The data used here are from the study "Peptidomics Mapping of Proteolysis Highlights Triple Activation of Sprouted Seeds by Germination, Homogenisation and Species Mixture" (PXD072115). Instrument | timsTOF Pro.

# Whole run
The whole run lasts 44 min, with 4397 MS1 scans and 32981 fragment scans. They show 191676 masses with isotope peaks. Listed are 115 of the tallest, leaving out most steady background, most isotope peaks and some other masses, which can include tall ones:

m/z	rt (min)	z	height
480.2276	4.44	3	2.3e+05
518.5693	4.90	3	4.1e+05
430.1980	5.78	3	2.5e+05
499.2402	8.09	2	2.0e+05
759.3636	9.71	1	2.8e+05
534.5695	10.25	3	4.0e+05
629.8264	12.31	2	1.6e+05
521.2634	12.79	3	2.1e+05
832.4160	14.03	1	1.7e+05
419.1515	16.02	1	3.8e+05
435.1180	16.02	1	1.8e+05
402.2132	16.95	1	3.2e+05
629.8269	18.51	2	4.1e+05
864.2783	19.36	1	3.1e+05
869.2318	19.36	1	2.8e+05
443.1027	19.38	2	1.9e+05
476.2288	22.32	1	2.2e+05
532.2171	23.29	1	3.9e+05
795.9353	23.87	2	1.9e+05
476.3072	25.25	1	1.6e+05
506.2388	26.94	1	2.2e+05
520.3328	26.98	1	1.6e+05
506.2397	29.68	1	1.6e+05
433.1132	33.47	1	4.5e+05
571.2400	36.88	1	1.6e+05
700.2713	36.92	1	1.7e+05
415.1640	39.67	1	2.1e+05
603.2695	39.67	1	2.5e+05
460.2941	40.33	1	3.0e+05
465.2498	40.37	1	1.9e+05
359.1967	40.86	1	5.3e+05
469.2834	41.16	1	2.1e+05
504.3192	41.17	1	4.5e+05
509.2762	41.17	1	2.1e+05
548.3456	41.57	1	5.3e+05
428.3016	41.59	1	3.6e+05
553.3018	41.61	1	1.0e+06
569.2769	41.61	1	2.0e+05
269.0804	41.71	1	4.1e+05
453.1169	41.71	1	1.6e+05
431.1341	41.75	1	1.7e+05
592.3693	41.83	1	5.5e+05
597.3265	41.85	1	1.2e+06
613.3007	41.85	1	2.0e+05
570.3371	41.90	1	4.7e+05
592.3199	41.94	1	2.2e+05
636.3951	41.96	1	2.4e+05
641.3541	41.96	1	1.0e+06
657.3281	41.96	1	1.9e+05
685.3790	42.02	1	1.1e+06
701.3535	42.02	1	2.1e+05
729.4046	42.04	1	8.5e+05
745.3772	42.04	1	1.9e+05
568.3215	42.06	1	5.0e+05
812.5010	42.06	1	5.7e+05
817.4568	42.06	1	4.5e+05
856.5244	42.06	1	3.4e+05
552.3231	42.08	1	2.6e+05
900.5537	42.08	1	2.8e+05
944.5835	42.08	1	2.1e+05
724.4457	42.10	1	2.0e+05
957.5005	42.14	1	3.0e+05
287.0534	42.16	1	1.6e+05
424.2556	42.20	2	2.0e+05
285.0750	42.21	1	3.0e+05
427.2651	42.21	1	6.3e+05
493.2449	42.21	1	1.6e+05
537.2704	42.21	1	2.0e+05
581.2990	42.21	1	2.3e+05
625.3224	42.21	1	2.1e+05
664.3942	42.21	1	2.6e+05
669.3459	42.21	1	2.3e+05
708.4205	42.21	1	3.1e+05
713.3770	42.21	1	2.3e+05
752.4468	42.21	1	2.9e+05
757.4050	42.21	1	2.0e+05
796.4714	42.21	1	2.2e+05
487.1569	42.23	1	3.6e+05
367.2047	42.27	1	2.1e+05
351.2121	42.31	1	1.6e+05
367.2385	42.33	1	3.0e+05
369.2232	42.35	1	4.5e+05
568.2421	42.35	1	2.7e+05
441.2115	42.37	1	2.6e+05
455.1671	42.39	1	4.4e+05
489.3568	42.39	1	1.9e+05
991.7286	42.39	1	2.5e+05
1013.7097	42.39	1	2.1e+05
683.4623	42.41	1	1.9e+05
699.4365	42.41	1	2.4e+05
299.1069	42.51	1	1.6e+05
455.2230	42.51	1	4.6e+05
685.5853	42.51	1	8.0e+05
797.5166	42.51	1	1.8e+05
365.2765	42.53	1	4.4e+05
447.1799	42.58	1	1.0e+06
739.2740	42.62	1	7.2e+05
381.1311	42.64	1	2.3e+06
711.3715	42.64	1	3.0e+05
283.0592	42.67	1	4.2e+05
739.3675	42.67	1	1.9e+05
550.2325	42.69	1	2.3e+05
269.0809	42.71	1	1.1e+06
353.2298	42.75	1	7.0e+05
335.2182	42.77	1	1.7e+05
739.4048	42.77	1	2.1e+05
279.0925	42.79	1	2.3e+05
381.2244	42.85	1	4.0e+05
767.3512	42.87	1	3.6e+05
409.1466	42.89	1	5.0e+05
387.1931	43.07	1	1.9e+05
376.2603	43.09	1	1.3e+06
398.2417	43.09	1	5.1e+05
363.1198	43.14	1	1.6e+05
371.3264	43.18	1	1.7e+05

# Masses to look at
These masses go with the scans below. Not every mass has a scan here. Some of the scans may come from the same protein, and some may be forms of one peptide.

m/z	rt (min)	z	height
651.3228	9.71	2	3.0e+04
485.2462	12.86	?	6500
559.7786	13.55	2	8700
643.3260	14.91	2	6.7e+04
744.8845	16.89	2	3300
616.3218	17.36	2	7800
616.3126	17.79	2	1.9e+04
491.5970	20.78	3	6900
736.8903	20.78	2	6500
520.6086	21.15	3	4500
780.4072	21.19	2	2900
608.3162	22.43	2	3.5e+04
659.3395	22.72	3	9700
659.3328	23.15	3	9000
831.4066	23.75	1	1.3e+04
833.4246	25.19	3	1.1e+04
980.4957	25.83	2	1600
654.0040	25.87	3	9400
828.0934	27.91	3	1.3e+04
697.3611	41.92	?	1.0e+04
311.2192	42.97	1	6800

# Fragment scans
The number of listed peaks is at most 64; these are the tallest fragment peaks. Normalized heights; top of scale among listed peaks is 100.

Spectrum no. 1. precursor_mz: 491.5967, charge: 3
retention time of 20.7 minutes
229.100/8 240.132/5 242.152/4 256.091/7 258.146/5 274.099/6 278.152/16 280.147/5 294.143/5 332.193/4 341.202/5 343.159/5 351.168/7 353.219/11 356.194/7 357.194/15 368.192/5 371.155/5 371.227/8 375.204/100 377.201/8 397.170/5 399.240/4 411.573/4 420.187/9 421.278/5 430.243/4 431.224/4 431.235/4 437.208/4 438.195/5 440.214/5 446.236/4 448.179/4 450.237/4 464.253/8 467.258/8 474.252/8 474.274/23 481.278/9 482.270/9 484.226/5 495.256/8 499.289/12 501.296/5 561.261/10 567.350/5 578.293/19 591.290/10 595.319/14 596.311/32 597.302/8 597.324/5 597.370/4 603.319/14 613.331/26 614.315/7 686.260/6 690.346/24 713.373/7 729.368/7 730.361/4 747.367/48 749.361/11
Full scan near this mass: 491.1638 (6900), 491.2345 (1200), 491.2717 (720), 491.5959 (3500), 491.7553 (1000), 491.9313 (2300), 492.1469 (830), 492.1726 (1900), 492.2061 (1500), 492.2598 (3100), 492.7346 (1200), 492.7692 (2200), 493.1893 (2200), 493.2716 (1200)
Sequences that fit:
1. EKIQNLGSEVPMK [high]
Source protein: NADPH-dependent aldehyde reductase 1, chloroplastic-like (LOC101505375, A0A1S2YP40)
Annotation:
y3: 375.20
y7: 747.37
b5-NH3: 596.31
b5: 613.33
y6: 690.35
y4: 474.27
y2: 278.15
y3-H2O: 357.19
b5-H2O: 595.32
y5: 603.32
b4: 499.29
b3-H2O: 353.22
b4-H2O: 481.28
internal PM: 229.10
b3: 371.23
internal IQN: 356.19
y7-H2O: 729.37
b2: 258.15
b2-H2O: 240.13
y10+++: 368.19

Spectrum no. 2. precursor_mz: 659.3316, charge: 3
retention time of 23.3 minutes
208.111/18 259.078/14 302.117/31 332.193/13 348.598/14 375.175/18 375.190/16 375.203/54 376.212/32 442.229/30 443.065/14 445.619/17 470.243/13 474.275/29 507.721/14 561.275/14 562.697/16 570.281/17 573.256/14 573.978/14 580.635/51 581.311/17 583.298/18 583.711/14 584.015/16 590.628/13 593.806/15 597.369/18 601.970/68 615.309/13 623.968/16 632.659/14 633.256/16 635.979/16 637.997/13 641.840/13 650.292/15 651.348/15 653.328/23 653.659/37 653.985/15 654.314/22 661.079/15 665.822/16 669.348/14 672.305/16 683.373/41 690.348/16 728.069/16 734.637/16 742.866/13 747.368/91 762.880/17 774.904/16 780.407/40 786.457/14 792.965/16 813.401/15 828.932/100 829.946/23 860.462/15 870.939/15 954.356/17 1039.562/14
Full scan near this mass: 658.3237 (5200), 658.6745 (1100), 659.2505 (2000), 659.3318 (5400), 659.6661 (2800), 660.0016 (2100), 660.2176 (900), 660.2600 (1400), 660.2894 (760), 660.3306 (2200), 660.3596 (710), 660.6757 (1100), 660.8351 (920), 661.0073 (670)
Relative to scan 1, the neutral mass is about 503.20 Da heavier. The peaks in common include scan 1's y3, y4, y6 and y7.
Sequences that fit:
1. ATM[Oxidation]PSEKIQNLGSEVPMK [fairly high]
Source protein: NADPH-dependent aldehyde reductase 1, chloroplastic-like (LOC101505375, A0A1S2YP40)
Annotation:
y15++: 828.93
y7: 747.37
y16+++: 601.97
y3: 375.20
internal PSEKIQ: 683.37
y14++: 780.41
p-NH3+++: 653.66
b3-H2O: 302.12
internal PSEK: 442.23
y4: 474.28
p-H2O+++: 653.33
y6: 690.35
b6: 633.26
y8: 860.46
p-CH4SO+++: 638.00
b11++: 615.31
b14-H2O++: 742.87

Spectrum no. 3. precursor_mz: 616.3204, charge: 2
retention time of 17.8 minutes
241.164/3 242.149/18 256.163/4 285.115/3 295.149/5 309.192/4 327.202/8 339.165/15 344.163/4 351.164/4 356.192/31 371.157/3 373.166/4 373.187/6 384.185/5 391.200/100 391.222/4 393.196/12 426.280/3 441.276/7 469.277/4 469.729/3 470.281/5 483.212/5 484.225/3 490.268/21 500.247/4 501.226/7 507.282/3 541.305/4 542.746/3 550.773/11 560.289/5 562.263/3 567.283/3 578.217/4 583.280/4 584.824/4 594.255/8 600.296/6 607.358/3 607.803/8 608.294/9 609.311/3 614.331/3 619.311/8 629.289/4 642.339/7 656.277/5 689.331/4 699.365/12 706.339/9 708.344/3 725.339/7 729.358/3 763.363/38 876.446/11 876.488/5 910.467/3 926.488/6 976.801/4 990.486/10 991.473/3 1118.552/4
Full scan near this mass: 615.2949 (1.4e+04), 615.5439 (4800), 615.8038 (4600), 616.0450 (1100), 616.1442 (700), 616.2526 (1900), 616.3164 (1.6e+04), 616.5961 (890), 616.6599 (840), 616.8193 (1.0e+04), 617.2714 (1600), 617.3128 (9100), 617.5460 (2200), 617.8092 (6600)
Sequences that fit:
1. IQNLGSEVPM[Oxidation]K [fairly high]
Source protein: NADPH-dependent aldehyde reductase 1, chloroplastic-like (LOC101505375, A0A1S2YP40)
Annotation:
y3: 391.20
y7: 763.36
b3: 356.19
y4: 490.27
b2: 242.15
b3-NH3: 339.17
y7-CH4SO: 699.37
y10-H2O++: 550.77
y8: 876.45
y9: 990.49
y6: 706.34
y3-CH4SO: 327.20
p-NH3++: 607.80
y5: 619.31
b7-NH3: 725.34
y6-CH4SO: 642.34
y9-CH4SO: 926.49
y3-H2O: 373.19
internal VPM[Oxidation]: 344.16
b4: 469.28
y10: 1118.55

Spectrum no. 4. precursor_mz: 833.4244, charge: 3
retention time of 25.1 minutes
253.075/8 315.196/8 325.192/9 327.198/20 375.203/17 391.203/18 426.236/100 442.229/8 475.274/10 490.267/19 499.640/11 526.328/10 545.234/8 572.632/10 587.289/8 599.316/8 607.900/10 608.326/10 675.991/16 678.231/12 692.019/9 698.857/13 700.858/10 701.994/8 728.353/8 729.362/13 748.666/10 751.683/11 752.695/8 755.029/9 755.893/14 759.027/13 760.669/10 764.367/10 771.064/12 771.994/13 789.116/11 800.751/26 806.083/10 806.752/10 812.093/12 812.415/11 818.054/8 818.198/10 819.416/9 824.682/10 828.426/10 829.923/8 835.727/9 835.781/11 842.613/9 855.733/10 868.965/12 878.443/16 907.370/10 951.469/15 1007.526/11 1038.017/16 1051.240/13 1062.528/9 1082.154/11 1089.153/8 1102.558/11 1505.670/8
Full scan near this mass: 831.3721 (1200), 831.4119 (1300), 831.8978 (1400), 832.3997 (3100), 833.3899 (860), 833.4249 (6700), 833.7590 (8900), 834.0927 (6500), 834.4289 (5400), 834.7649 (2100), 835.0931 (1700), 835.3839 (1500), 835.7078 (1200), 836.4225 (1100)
Sequences that fit:
1. TPVQPATM[Oxidation]PSEKIQNLGSEVPMK [very low]
Source protein: NADPH-dependent aldehyde reductase 1, chloroplastic-like (LOC101505375, A0A1S2YP40), if the peptide is right
Annotation:
b4: 426.24
y3: 375.20
y7-H2O: 729.36
b13++: 698.86
p-CH4SO+++: 812.09
y10: 1102.56
y11++: 608.33
b20++: 1062.53
y11-H2O++: 599.32
internal PSEK: 442.23

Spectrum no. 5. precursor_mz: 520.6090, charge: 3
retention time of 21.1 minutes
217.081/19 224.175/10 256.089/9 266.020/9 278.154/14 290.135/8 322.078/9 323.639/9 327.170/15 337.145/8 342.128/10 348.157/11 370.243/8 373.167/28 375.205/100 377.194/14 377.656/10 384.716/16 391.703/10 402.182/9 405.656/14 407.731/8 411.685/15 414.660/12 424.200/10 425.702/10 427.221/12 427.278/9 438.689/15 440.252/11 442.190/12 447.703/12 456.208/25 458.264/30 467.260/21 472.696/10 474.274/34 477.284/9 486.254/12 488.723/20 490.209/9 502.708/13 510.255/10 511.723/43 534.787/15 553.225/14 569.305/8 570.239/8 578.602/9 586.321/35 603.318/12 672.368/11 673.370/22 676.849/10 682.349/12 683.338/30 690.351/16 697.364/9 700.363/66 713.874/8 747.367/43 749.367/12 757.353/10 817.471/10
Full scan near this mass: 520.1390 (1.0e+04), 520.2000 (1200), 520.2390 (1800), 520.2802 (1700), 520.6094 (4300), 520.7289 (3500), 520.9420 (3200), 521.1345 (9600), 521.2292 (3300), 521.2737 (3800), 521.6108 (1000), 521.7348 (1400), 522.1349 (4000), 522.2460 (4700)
Against scan 1, the neutral mass is about 87.04 Da heavier. Shared peaks include scan 1's y2, y3, y4, y5, y6 and y7. Moved by the same mass: that scan's b3 to 458.26 (b4 here), b4 to 586.32 (b5 here), b5 to 700.36 (b6 here).
Sequences that fit:
1. SEKIQNLGSEVPMK [high]
Source protein: NADPH-dependent aldehyde reductase 1, chloroplastic-like (LOC101505375, A0A1S2YP40)
Annotation:
y3: 375.21
b6: 700.36
y7: 747.37
b5: 586.32
y4: 474.27
b4: 458.26
b6-NH3: 683.34
b2: 217.08
y6: 690.35
b3-H2O: 327.17
y2: 278.15
b6-H2O: 682.35
b8-NH3++: 427.22
y5: 603.32
b4-H2O: 440.25
y12++: 672.37
internal KIQ: 370.24

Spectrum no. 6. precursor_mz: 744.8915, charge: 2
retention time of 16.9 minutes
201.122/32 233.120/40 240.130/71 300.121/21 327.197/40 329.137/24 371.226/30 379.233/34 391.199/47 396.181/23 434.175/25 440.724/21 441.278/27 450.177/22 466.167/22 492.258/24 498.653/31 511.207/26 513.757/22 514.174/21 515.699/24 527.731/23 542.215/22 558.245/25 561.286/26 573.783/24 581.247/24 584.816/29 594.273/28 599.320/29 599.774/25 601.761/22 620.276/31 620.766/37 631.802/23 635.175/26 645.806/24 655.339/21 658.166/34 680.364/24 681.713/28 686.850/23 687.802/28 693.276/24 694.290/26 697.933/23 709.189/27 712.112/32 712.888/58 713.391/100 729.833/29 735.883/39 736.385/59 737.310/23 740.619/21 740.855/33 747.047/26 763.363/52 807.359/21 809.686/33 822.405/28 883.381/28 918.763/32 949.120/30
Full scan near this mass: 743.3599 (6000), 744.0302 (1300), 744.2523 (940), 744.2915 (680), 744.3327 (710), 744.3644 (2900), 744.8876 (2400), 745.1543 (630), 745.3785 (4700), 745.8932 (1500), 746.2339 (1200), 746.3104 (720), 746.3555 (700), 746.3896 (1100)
Sequences that fit: no peptide assigned

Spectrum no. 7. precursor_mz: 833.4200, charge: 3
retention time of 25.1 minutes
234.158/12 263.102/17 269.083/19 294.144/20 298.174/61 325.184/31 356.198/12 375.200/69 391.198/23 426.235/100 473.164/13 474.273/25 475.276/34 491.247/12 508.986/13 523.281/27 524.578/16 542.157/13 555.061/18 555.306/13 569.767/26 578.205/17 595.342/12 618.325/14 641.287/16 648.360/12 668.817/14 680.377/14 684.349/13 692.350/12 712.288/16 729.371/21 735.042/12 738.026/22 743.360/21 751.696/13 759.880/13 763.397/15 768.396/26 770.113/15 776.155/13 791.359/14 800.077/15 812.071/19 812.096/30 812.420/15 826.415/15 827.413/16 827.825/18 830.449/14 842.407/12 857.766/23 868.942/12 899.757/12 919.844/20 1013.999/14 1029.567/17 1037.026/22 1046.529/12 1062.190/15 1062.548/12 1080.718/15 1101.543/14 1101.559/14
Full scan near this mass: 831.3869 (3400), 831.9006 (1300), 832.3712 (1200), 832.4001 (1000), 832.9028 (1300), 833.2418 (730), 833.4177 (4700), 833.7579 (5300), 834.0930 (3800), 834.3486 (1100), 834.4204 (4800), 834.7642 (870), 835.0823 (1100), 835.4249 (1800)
Sequences that fit:
1. TPVQPATM[Oxidation]PSEKIQNLGSEVPMK [low]
Source protein: NADPH-dependent aldehyde reductase 1, chloroplastic-like (LOC101505375, A0A1S2YP40), if the peptide is right
Annotation:
b4: 426.24
y3: 375.20
b3: 298.17
internal PVQ: 325.18
p-CH4SO+++: 812.10
b5: 523.28
y4: 474.27
y19++: 1037.03
y7-H2O: 729.37
p-H2O+++: 827.41
b8: 842.41
b20++: 1062.55

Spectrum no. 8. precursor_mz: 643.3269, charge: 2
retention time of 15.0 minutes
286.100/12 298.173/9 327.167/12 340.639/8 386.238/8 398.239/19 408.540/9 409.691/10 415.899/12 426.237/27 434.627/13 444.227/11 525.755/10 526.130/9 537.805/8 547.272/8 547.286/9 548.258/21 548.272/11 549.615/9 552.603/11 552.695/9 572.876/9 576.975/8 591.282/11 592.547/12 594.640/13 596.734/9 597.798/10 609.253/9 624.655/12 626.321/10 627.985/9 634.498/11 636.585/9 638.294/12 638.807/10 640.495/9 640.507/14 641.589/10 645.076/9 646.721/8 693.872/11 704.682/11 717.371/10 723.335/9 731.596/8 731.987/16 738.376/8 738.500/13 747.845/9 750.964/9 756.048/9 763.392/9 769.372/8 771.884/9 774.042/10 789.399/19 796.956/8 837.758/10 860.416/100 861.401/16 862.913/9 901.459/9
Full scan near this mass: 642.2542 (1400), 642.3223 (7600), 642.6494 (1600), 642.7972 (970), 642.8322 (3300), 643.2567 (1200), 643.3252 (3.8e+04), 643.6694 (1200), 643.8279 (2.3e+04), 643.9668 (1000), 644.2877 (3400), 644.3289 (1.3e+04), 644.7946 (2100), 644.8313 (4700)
Sequences that fit:
1. TPVQPATMPSEK [very low]
Source protein: NADPH-dependent aldehyde reductase 1, chloroplastic-like (LOC101505375, A0A1S2YP40), if the peptide is right
Annotation:
y8: 860.42
b4: 426.24
a4: 398.24
y5: 591.28
b3: 298.17

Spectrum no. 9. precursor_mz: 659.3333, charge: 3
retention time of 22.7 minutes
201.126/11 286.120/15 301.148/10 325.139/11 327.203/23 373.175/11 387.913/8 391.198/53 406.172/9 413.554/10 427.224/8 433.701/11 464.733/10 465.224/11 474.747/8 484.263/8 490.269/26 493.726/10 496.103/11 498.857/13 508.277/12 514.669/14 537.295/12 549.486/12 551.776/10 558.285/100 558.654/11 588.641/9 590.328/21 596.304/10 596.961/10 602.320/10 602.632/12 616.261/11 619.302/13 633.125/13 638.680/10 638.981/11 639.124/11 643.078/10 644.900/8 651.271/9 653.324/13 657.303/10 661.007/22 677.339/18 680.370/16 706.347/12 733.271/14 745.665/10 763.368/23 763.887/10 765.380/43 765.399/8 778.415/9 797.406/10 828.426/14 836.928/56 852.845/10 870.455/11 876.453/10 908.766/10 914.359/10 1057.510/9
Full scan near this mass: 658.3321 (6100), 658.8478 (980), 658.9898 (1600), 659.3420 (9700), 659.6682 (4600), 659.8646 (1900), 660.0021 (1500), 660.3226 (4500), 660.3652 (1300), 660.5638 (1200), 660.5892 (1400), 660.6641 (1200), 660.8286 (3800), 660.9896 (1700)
Against scan 3, this peptide measures about 744.35 Da heavier. Shared peaks include that scan's y3, y4, y5, y6, y7 and y8.
Sequences that fit:
1. ATMPSEKIQNLGSEVPM[Oxidation]K [high]
Source protein: NADPH-dependent aldehyde reductase 1, chloroplastic-like (LOC101505375, A0A1S2YP40)
Annotation:
y15++: 836.93
y3: 391.20
y4: 490.27
y3-CH4SO: 327.20
y7: 763.37
y12++: 680.37
b3-H2O: 286.12
y15-NH3++: 828.43
y5: 619.30
p-H2O+++: 653.32
y6: 706.35
b7++: 373.18
y8: 876.45

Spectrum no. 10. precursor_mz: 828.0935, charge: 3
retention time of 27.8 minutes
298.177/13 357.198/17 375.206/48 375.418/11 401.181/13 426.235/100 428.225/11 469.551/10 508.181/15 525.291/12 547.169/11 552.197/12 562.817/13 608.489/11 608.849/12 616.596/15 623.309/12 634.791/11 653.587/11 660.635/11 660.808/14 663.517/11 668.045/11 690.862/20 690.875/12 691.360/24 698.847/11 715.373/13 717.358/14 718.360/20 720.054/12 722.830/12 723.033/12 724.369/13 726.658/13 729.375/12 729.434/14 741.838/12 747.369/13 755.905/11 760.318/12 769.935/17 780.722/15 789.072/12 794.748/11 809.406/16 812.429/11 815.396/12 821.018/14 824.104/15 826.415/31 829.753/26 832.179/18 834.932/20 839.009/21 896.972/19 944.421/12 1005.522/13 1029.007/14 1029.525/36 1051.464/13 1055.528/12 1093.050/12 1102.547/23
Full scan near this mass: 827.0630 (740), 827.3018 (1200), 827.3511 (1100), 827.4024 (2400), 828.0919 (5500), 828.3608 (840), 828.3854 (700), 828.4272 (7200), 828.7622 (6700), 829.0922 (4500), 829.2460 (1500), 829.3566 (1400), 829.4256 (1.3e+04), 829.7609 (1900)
Sequences that fit:
1. TPVQPATMPSEKIQNLGSEVPMK [fairly high]
Source protein: NADPH-dependent aldehyde reductase 1, chloroplastic-like (LOC101505375, A0A1S2YP40)
Annotation:
b4: 426.24
y3: 375.21
b8: 826.42
b13++ M+1: 691.36
y10: 1102.55
b13++: 690.86
b17++: 896.97
y3-H2O: 357.20
y19++: 1029.01
b3: 298.18
y7: 747.37
y20++: 1093.05

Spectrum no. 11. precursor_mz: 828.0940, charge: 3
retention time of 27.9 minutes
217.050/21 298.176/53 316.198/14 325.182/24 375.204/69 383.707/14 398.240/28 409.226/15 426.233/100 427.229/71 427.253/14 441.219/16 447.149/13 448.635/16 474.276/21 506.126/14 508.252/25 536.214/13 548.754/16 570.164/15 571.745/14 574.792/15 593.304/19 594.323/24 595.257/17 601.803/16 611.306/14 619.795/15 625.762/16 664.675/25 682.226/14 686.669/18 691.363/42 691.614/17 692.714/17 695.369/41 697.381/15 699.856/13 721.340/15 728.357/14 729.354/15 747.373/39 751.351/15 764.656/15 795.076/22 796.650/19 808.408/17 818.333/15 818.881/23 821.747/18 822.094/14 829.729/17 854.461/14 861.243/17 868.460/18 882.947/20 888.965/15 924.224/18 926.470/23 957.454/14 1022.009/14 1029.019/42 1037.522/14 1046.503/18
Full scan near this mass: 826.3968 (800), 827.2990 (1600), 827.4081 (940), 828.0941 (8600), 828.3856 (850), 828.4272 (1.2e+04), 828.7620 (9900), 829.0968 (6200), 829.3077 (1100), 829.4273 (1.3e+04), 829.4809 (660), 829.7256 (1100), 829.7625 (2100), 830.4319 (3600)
The same precursor as scan 10 and at about the same time. Recurring here: scan 10's b3, b4, y3, y7 and y19++.
Sequences that fit:
1. TPVQPATMPSEKIQNLGSEVPMK [fairly high]
Source protein: NADPH-dependent aldehyde reductase 1, chloroplastic-like (LOC101505375, A0A1S2YP40)
Annotation:
b4: 426.23
y3: 375.20
b3: 298.18
y19++: 1029.02
b7: 695.37
y7: 747.37
a4: 398.24
b6: 594.32
y4: 474.28
b16++: 868.46
b8-H2O: 808.41
y7-H2O: 729.35
p-H2O+++: 822.09
y9-NH3: 957.45

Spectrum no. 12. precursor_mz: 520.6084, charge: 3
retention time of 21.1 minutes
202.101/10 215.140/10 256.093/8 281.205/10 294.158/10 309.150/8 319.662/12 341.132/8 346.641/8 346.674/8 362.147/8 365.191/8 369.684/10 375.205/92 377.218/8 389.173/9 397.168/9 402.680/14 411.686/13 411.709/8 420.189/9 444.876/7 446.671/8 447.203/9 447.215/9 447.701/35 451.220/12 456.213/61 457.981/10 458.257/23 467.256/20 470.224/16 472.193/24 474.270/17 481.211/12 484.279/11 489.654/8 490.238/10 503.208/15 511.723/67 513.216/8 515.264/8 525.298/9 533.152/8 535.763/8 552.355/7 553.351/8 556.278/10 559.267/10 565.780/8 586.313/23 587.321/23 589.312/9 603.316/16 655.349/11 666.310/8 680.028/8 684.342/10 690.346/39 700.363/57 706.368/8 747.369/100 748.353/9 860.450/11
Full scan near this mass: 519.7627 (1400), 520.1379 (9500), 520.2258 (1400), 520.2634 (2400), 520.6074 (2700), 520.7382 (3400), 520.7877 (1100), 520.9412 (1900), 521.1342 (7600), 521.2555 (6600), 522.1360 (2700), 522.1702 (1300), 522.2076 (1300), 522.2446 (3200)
The same precursor as scan 5 and at about the same time. Recurring here: scan 5's b4, b5, b6, y3, y4, y5, y6 and y7.
Sequences that fit:
1. SEKIQNLGSEVPMK [high]
Source protein: NADPH-dependent aldehyde reductase 1, chloroplastic-like (LOC101505375, A0A1S2YP40)
Annotation:
y7: 747.37
y3: 375.21
b6: 700.36
y6: 690.35
b4: 458.26
b5: 586.31
y4: 474.27
y5: 603.32
y8: 860.45

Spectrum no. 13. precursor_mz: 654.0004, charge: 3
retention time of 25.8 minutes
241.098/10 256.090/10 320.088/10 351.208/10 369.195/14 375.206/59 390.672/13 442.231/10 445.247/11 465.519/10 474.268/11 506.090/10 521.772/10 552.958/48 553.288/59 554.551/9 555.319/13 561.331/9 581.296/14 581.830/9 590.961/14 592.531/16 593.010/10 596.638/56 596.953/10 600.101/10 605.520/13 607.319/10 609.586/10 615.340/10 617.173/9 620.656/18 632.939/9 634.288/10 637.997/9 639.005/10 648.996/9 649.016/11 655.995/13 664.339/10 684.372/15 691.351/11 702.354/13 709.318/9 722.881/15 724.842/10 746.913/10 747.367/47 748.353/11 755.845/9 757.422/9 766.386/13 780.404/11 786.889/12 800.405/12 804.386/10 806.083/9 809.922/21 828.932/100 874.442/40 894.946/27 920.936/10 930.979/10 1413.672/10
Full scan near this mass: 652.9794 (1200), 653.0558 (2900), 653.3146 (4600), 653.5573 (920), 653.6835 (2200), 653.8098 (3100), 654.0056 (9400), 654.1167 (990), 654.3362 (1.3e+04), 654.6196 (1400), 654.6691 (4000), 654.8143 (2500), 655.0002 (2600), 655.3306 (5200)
Against scan 2, the neutral mass is about 15.99 Da lighter. Shared peaks include that scan's y3, y4, y7, y14++ and y15++. Moved by the same mass, divided by the ion's charge: that scan's b11++ to 607.32, y16+++ to 596.64.
Sequences that fit:
1. ATMPSEKIQNLGSEVPMK [fairly high]
Source protein: NADPH-dependent aldehyde reductase 1, chloroplastic-like (LOC101505375, A0A1S2YP40)
Annotation:
y15++: 828.93
y3: 375.21
y15+++ M+1: 553.29
y16+++: 596.64
y15+++: 552.96
y7: 747.37
y14++: 780.40
y4: 474.27
internal PSEK: 442.23
b11++: 607.32

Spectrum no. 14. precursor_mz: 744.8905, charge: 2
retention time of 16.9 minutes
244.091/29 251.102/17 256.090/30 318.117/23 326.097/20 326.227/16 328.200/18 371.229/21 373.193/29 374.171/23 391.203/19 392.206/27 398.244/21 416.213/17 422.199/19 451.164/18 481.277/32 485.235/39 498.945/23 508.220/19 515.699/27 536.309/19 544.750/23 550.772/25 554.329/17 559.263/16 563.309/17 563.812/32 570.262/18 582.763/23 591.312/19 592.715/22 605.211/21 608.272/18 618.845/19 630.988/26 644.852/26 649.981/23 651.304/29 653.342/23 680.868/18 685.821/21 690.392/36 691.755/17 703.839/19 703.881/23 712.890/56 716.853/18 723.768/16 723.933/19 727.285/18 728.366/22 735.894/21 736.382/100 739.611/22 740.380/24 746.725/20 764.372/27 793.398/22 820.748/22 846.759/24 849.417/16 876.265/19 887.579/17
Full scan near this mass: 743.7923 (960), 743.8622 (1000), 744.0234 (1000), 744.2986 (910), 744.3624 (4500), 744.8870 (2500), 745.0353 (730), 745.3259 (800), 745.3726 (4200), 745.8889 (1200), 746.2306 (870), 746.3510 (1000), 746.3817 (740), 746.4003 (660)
Sequences that fit: unassigned

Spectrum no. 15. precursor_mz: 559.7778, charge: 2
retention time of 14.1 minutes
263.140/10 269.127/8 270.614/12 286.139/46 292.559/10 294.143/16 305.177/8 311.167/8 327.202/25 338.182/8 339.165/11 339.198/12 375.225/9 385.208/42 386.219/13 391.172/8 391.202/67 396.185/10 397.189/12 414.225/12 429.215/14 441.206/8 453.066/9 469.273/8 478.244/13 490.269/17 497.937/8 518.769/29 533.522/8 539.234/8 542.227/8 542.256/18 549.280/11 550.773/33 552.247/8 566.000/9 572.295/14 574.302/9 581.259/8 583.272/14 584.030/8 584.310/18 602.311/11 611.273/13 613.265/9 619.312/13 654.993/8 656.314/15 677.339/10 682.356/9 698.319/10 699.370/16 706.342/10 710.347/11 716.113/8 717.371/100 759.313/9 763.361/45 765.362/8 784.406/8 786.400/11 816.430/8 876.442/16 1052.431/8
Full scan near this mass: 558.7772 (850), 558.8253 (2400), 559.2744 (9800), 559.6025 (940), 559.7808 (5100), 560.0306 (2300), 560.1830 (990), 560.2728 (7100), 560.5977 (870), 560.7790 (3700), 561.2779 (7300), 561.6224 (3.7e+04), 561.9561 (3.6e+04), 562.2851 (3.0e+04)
Compared with scan 3, the neutral mass is about 113.09 Da lighter. Recurring here: that scan's y3, y4, y5, y6, y7 and y8.
Sequences that fit:
1. QNLGSEVPM[Oxidation]K [high]
Source protein: NADPH-dependent aldehyde reductase 1, chloroplastic-like (LOC101505375, A0A1S2YP40)
Annotation:
y3: 391.20
y7: 763.36
p-H2O++: 550.77
y3-CH4SO: 327.20
y4: 490.27
y8: 876.44
y2: 294.14
y7-CH4SO: 699.37
y5: 619.31
b6-H2O: 611.27
b7-H2O: 710.35
b3-NH3: 339.17
y6: 706.34
b4-NH3: 396.19
b3-H2O: 338.18

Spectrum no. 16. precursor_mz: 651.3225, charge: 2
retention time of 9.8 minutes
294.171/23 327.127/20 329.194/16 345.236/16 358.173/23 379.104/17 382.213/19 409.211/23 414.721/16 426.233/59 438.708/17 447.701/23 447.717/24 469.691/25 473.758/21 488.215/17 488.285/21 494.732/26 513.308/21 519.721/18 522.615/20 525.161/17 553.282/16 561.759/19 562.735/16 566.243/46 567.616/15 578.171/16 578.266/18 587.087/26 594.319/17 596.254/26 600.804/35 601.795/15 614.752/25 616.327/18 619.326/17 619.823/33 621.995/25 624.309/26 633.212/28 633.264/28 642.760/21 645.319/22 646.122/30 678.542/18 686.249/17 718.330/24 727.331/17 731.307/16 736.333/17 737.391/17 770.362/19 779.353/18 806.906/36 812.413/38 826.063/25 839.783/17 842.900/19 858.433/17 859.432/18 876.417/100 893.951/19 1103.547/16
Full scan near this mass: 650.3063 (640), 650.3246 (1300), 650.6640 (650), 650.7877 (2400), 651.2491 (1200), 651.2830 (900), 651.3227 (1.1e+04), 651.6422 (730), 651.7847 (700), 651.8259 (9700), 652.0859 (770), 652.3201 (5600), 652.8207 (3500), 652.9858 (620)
Sequences that fit:
1. TPVQPATM[Oxidation]PSEK [low]
Source protein: NADPH-dependent aldehyde reductase 1, chloroplastic-like (LOC101505375, A0A1S2YP40), if the peptide is right
Annotation:
y8: 876.42
b4: 426.23
y8-CH4SO: 812.41
y11++: 600.80
b4-NH3: 409.21
y7: 779.35
p-CH4SO++: 619.33
y8++: 438.71
b6: 594.32
y10: 1103.55

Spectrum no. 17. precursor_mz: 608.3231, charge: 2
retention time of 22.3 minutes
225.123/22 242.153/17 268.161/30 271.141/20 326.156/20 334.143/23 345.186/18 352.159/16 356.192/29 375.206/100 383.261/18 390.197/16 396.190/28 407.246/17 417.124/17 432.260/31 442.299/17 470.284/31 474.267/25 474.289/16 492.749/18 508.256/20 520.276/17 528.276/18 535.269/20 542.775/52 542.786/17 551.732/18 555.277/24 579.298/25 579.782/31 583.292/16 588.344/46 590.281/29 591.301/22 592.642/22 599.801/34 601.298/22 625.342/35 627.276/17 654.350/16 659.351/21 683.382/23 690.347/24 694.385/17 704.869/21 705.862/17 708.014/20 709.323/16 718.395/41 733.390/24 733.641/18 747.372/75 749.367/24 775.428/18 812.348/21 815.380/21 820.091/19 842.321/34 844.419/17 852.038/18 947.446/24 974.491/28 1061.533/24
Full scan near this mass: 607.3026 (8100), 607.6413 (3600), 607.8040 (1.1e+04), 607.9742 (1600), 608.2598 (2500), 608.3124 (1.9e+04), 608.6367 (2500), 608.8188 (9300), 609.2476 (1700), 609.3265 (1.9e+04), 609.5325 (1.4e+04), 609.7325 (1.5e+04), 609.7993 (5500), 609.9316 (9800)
Relative to scan 3, the neutral mass is about 15.99 Da lighter. The peaks in common include scan 3's b2 and b3. Moved by the same mass: that scan's y3 to 375.21, y4 to 474.27, y6 to 690.35, y7 to 747.37, y9 to 974.49.
Sequences that fit:
1. IQNLGSEVPMK [high]
Source protein: NADPH-dependent aldehyde reductase 1, chloroplastic-like (LOC101505375, A0A1S2YP40)
Annotation:
y3: 375.21
y7: 747.37
y10-H2O++: 542.78
p-NH3++: 599.80
b3: 356.19
y9: 974.49
y4: 474.27
y6: 690.35
b2-NH3: 225.12
b2: 242.15

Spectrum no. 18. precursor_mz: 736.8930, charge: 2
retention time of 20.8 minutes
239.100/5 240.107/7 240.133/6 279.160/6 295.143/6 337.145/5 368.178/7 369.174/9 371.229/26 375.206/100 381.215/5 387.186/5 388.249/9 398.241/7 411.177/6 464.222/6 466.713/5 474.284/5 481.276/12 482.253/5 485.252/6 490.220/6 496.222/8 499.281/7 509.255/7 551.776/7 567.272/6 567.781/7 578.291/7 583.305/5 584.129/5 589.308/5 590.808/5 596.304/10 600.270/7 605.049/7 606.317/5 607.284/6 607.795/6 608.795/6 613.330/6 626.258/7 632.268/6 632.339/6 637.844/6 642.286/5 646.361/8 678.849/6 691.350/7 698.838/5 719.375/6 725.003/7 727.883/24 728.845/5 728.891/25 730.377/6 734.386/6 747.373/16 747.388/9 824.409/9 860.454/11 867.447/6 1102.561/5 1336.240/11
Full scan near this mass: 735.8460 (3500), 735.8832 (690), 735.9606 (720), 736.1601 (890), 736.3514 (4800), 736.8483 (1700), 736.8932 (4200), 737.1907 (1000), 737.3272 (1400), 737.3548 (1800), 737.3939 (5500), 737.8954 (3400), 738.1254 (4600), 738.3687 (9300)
Same neutral mass as scan 1, in a different charge state and at about the same time. Shared peaks include that scan's b3, b4, b5, y3, y4 and y7.
Sequences that fit:
1. EKIQNLGSEVPMK [high]
Source protein: NADPH-dependent aldehyde reductase 1, chloroplastic-like (LOC101505375, A0A1S2YP40)
Annotation:
y3: 375.21
b3: 371.23
p-H2O++: 727.88
y7: 747.37
b4-H2O: 481.28
y8: 860.45
b5-NH3: 596.30
y10++: 551.78
b4: 499.28
b5: 613.33
b2-H2O: 240.13
b11-H2O++: 589.31
y4: 474.28
internal LGSE: 387.19
b4-NH3: 482.25
y10: 1102.56

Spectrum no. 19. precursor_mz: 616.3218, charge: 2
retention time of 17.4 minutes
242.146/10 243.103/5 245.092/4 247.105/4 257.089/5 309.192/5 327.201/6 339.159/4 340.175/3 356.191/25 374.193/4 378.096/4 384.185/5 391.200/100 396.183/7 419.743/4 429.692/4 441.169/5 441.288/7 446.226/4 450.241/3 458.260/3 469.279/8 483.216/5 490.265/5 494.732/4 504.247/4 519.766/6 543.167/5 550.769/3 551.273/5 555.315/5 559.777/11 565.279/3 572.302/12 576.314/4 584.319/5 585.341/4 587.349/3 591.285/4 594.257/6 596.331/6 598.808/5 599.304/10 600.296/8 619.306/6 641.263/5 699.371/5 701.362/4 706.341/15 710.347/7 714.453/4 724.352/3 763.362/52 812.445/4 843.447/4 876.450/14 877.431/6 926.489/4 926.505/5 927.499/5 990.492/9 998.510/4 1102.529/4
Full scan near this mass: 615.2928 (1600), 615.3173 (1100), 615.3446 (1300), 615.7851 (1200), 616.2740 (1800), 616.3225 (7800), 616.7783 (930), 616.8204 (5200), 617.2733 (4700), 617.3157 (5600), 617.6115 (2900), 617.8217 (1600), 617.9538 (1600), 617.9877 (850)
Same precursor as scan 3 and at about the same time. Shared peaks include scan 3's b4, y3, y4, y5, y6, y7, y8 and y9.
Sequences that fit:
1. IQNLGSEVPM[Oxidation]K [high]
Source protein: NADPH-dependent aldehyde reductase 1, chloroplastic-like (LOC101505375, A0A1S2YP40)
Annotation:
y3: 391.20
y7: 763.36
b3: 356.19
y6: 706.34
y8: 876.45
y10++: 559.78
b2: 242.15
y9: 990.49
b4: 469.28
y5: 619.31
y3-CH4SO: 327.20
y10-NH3++: 551.27
y5-CH4SO: 555.32
p-CH4SO++: 584.32
y4: 490.27
y9-CH4SO: 926.49
y8-CH4SO: 812.45
internal PM[Oxidation]: 245.09
y10-H2O++: 550.77
b7-H2O: 724.35

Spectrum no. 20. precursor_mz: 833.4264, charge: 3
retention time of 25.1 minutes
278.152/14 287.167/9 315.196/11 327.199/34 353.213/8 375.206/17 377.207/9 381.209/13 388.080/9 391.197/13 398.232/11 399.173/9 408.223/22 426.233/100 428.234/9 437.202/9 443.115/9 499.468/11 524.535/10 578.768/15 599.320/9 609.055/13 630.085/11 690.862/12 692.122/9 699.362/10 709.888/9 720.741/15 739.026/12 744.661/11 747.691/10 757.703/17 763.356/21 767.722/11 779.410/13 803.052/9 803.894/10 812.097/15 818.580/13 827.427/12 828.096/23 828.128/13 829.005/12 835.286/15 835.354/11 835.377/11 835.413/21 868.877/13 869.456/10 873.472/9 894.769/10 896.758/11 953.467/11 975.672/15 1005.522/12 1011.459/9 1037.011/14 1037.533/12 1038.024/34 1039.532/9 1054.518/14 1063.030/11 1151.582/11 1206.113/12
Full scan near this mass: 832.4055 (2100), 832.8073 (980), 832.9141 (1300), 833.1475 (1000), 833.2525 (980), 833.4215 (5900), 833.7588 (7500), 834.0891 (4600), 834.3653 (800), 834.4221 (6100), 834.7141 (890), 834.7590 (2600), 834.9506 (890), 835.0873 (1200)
Against scan 11, this peptide measures about 16.00 Da heavier. Shared peaks include that scan's b4. Shifted by that mass, divided by the ion's charge: scan 11's y3 to 391.20, y7 to 763.36, y19++ to 1037.01.
Sequences that fit:
1. TPVQPATMPSEKIQNLGSEVPM[Oxidation]K [low]
Source protein: NADPH-dependent aldehyde reductase 1, chloroplastic-like (LOC101505375, A0A1S2YP40), if the peptide is right
Annotation:
b4: 426.23
y3-CH4SO: 327.20
b4-H2O: 408.22
y7: 763.36
y19++: 1037.01
b20++: 1054.52
y14-H2O++: 779.41
y3: 391.20
b13++: 690.86
p-H2O+++: 827.43
y7-CH4SO: 699.36

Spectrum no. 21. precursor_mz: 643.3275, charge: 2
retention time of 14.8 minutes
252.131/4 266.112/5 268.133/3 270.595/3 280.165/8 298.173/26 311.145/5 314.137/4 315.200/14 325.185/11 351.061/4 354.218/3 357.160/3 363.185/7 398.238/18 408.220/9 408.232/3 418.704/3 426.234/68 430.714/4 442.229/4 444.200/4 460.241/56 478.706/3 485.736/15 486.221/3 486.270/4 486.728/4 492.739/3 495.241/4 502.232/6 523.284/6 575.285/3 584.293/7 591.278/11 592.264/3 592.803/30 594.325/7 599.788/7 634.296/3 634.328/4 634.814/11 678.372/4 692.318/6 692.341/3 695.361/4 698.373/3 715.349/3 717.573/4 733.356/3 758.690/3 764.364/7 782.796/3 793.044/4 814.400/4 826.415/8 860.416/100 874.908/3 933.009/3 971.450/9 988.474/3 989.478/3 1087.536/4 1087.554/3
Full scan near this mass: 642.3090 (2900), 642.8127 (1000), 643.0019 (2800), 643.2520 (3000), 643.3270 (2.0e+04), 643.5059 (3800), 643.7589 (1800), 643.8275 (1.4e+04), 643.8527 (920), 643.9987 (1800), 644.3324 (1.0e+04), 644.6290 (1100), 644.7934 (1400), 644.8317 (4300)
Against scan 10, this peptide measures about 1196.62 Da lighter. Shared peaks include that scan's b3, b4 and b8.
Sequences that fit:
1. TPVQPATMPSEK [high]
Source protein: NADPH-dependent aldehyde reductase 1, chloroplastic-like (LOC101505375, A0A1S2YP40)
Annotation:
y8: 860.42
b4: 426.23
y4: 460.24
y11++: 592.80
b3: 298.17
a4: 398.24
y9-H2O++: 485.74
internal PVQ: 325.19
p-NH3++: 634.81
y5: 591.28
y9-NH3: 971.45
b4-H2O: 408.22
b3-H2O: 280.17
b8: 826.42
y11-NH3++: 584.29
b6: 594.33
y3: 363.19
b5: 523.28
y6: 692.32
p-H2O++: 634.33
y4-H2O: 442.23
y8++: 430.71
b7: 695.36
y10: 1087.55
y9 M+1: 989.48
y9: 988.47
y9-NH3++: 486.22

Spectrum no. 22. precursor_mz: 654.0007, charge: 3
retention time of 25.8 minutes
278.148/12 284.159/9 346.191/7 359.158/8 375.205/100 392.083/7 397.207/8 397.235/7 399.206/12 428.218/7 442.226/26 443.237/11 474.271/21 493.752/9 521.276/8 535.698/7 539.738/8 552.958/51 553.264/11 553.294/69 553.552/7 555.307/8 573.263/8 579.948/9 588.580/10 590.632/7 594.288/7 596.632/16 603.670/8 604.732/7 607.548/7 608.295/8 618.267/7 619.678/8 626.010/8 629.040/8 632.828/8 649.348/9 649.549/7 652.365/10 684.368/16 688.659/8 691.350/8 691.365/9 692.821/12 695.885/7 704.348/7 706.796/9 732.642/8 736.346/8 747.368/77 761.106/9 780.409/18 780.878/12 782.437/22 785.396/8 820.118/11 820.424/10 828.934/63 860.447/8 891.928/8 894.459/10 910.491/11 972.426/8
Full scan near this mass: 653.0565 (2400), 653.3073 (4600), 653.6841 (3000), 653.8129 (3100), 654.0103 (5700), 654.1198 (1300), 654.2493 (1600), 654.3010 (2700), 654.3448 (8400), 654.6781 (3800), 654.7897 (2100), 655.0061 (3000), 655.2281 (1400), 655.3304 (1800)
Same precursor as scan 13 and at about the same time. Recurring here: scan 13's y3, y4, y7, y14++, y15++ and y15+++.
Sequences that fit:
1. ATMPSEKIQNLGSEVPMK [high]
Source protein: NADPH-dependent aldehyde reductase 1, chloroplastic-like (LOC101505375, A0A1S2YP40)
Annotation:
y3: 375.21
y7: 747.37
y15+++ M+1: 553.29
y15++: 828.93
y15+++: 552.96
internal PSEK: 442.23
y4: 474.27
y14++: 780.41
y2: 278.15
y16++: 894.46
y15-NH3++: 820.42
b9++: 493.75
y8: 860.45

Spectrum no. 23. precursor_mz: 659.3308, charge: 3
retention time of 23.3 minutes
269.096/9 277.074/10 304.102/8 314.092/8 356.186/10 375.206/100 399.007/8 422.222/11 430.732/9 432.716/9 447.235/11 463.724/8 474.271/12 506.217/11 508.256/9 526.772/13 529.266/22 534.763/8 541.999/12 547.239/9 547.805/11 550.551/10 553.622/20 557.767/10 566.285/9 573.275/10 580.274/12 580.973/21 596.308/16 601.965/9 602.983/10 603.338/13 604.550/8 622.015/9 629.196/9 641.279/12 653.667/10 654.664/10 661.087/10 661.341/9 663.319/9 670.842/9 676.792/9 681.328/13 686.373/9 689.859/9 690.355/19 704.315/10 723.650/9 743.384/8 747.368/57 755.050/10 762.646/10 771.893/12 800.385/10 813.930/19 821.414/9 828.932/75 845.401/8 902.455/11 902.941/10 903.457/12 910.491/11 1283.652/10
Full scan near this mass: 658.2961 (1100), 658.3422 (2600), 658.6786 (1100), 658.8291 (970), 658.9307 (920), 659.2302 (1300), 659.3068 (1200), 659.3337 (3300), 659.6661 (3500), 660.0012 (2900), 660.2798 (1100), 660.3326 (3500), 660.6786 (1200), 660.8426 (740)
Same precursor as scan 2 and at about the same time. The peaks in common include scan 2's y3, y4, y6, y7 and y15++.
Sequences that fit:
1. ATM[Oxidation]PSEKIQNLGSEVPMK [fairly high]
Source protein: NADPH-dependent aldehyde reductase 1, chloroplastic-like (LOC101505375, A0A1S2YP40)
Annotation:
y3: 375.21
y15++: 828.93
y7: 747.37
y6: 690.36
y14-NH3++: 771.89
y4: 474.27
y8-NH3++: 422.22
y16++: 902.46
p-NH3+++: 653.67
y8++: 430.73

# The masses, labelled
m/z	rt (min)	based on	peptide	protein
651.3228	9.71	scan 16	TPVQPATM[Oxidation]PSEK (only a guess)	NADPH-dependent aldehyde reductase 1, chloroplastic-like (A0A1S2YP40), if the peptide is right
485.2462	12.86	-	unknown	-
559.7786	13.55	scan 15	QNLGSEVPM[Oxidation]K	NADPH-dependent aldehyde reductase 1, chloroplastic-like (A0A1S2YP40)
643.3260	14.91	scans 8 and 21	TPVQPATMPSEK	NADPH-dependent aldehyde reductase 1, chloroplastic-like (A0A1S2YP40)
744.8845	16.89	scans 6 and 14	unknown	-
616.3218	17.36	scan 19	IQNLGSEVPM[Oxidation]K	NADPH-dependent aldehyde reductase 1, chloroplastic-like (A0A1S2YP40)
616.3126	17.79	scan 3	IQNLGSEVPM[Oxidation]K	NADPH-dependent aldehyde reductase 1, chloroplastic-like (A0A1S2YP40)
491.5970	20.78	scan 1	EKIQNLGSEVPMK	NADPH-dependent aldehyde reductase 1, chloroplastic-like (A0A1S2YP40)
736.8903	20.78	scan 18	EKIQNLGSEVPMK	NADPH-dependent aldehyde reductase 1, chloroplastic-like (A0A1S2YP40)
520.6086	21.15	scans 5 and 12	SEKIQNLGSEVPMK	NADPH-dependent aldehyde reductase 1, chloroplastic-like (A0A1S2YP40)
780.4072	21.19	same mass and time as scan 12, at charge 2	SEKIQNLGSEVPMK	NADPH-dependent aldehyde reductase 1, chloroplastic-like (A0A1S2YP40)
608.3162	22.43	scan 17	IQNLGSEVPMK	NADPH-dependent aldehyde reductase 1, chloroplastic-like (A0A1S2YP40)
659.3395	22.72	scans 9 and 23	ATMPSEKIQNLGSEVPM[Oxidation]K	NADPH-dependent aldehyde reductase 1, chloroplastic-like (A0A1S2YP40)
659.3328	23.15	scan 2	ATM[Oxidation]PSEKIQNLGSEVPMK	NADPH-dependent aldehyde reductase 1, chloroplastic-like (A0A1S2YP40)
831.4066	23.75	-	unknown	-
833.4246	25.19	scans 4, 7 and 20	TPVQPATM[Oxidation]PSEKIQNLGSEVPMK (uncertain)	NADPH-dependent aldehyde reductase 1, chloroplastic-like (A0A1S2YP40), if the peptide is right
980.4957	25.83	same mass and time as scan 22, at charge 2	ATMPSEKIQNLGSEVPMK	NADPH-dependent aldehyde reductase 1, chloroplastic-like (A0A1S2YP40)
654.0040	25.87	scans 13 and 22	ATMPSEKIQNLGSEVPMK	NADPH-dependent aldehyde reductase 1, chloroplastic-like (A0A1S2YP40)
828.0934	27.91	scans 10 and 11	TPVQPATMPSEKIQNLGSEVPMK	NADPH-dependent aldehyde reductase 1, chloroplastic-like (A0A1S2YP40)
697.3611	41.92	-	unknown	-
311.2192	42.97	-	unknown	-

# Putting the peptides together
- Scans 1, 2, 3, 5, 9, 10, 11, 12, 13, 15, 17, 18, 19, 21, 22 and 23: 7 peptides of NADPH-dependent aldehyde reductase 1, chloroplastic-like (LOC101505375, A0A1S2YP40). These scans cover residues 232-254 of its 293 residues. Scans 4, 7, 8, 16 and 20 may belong here too.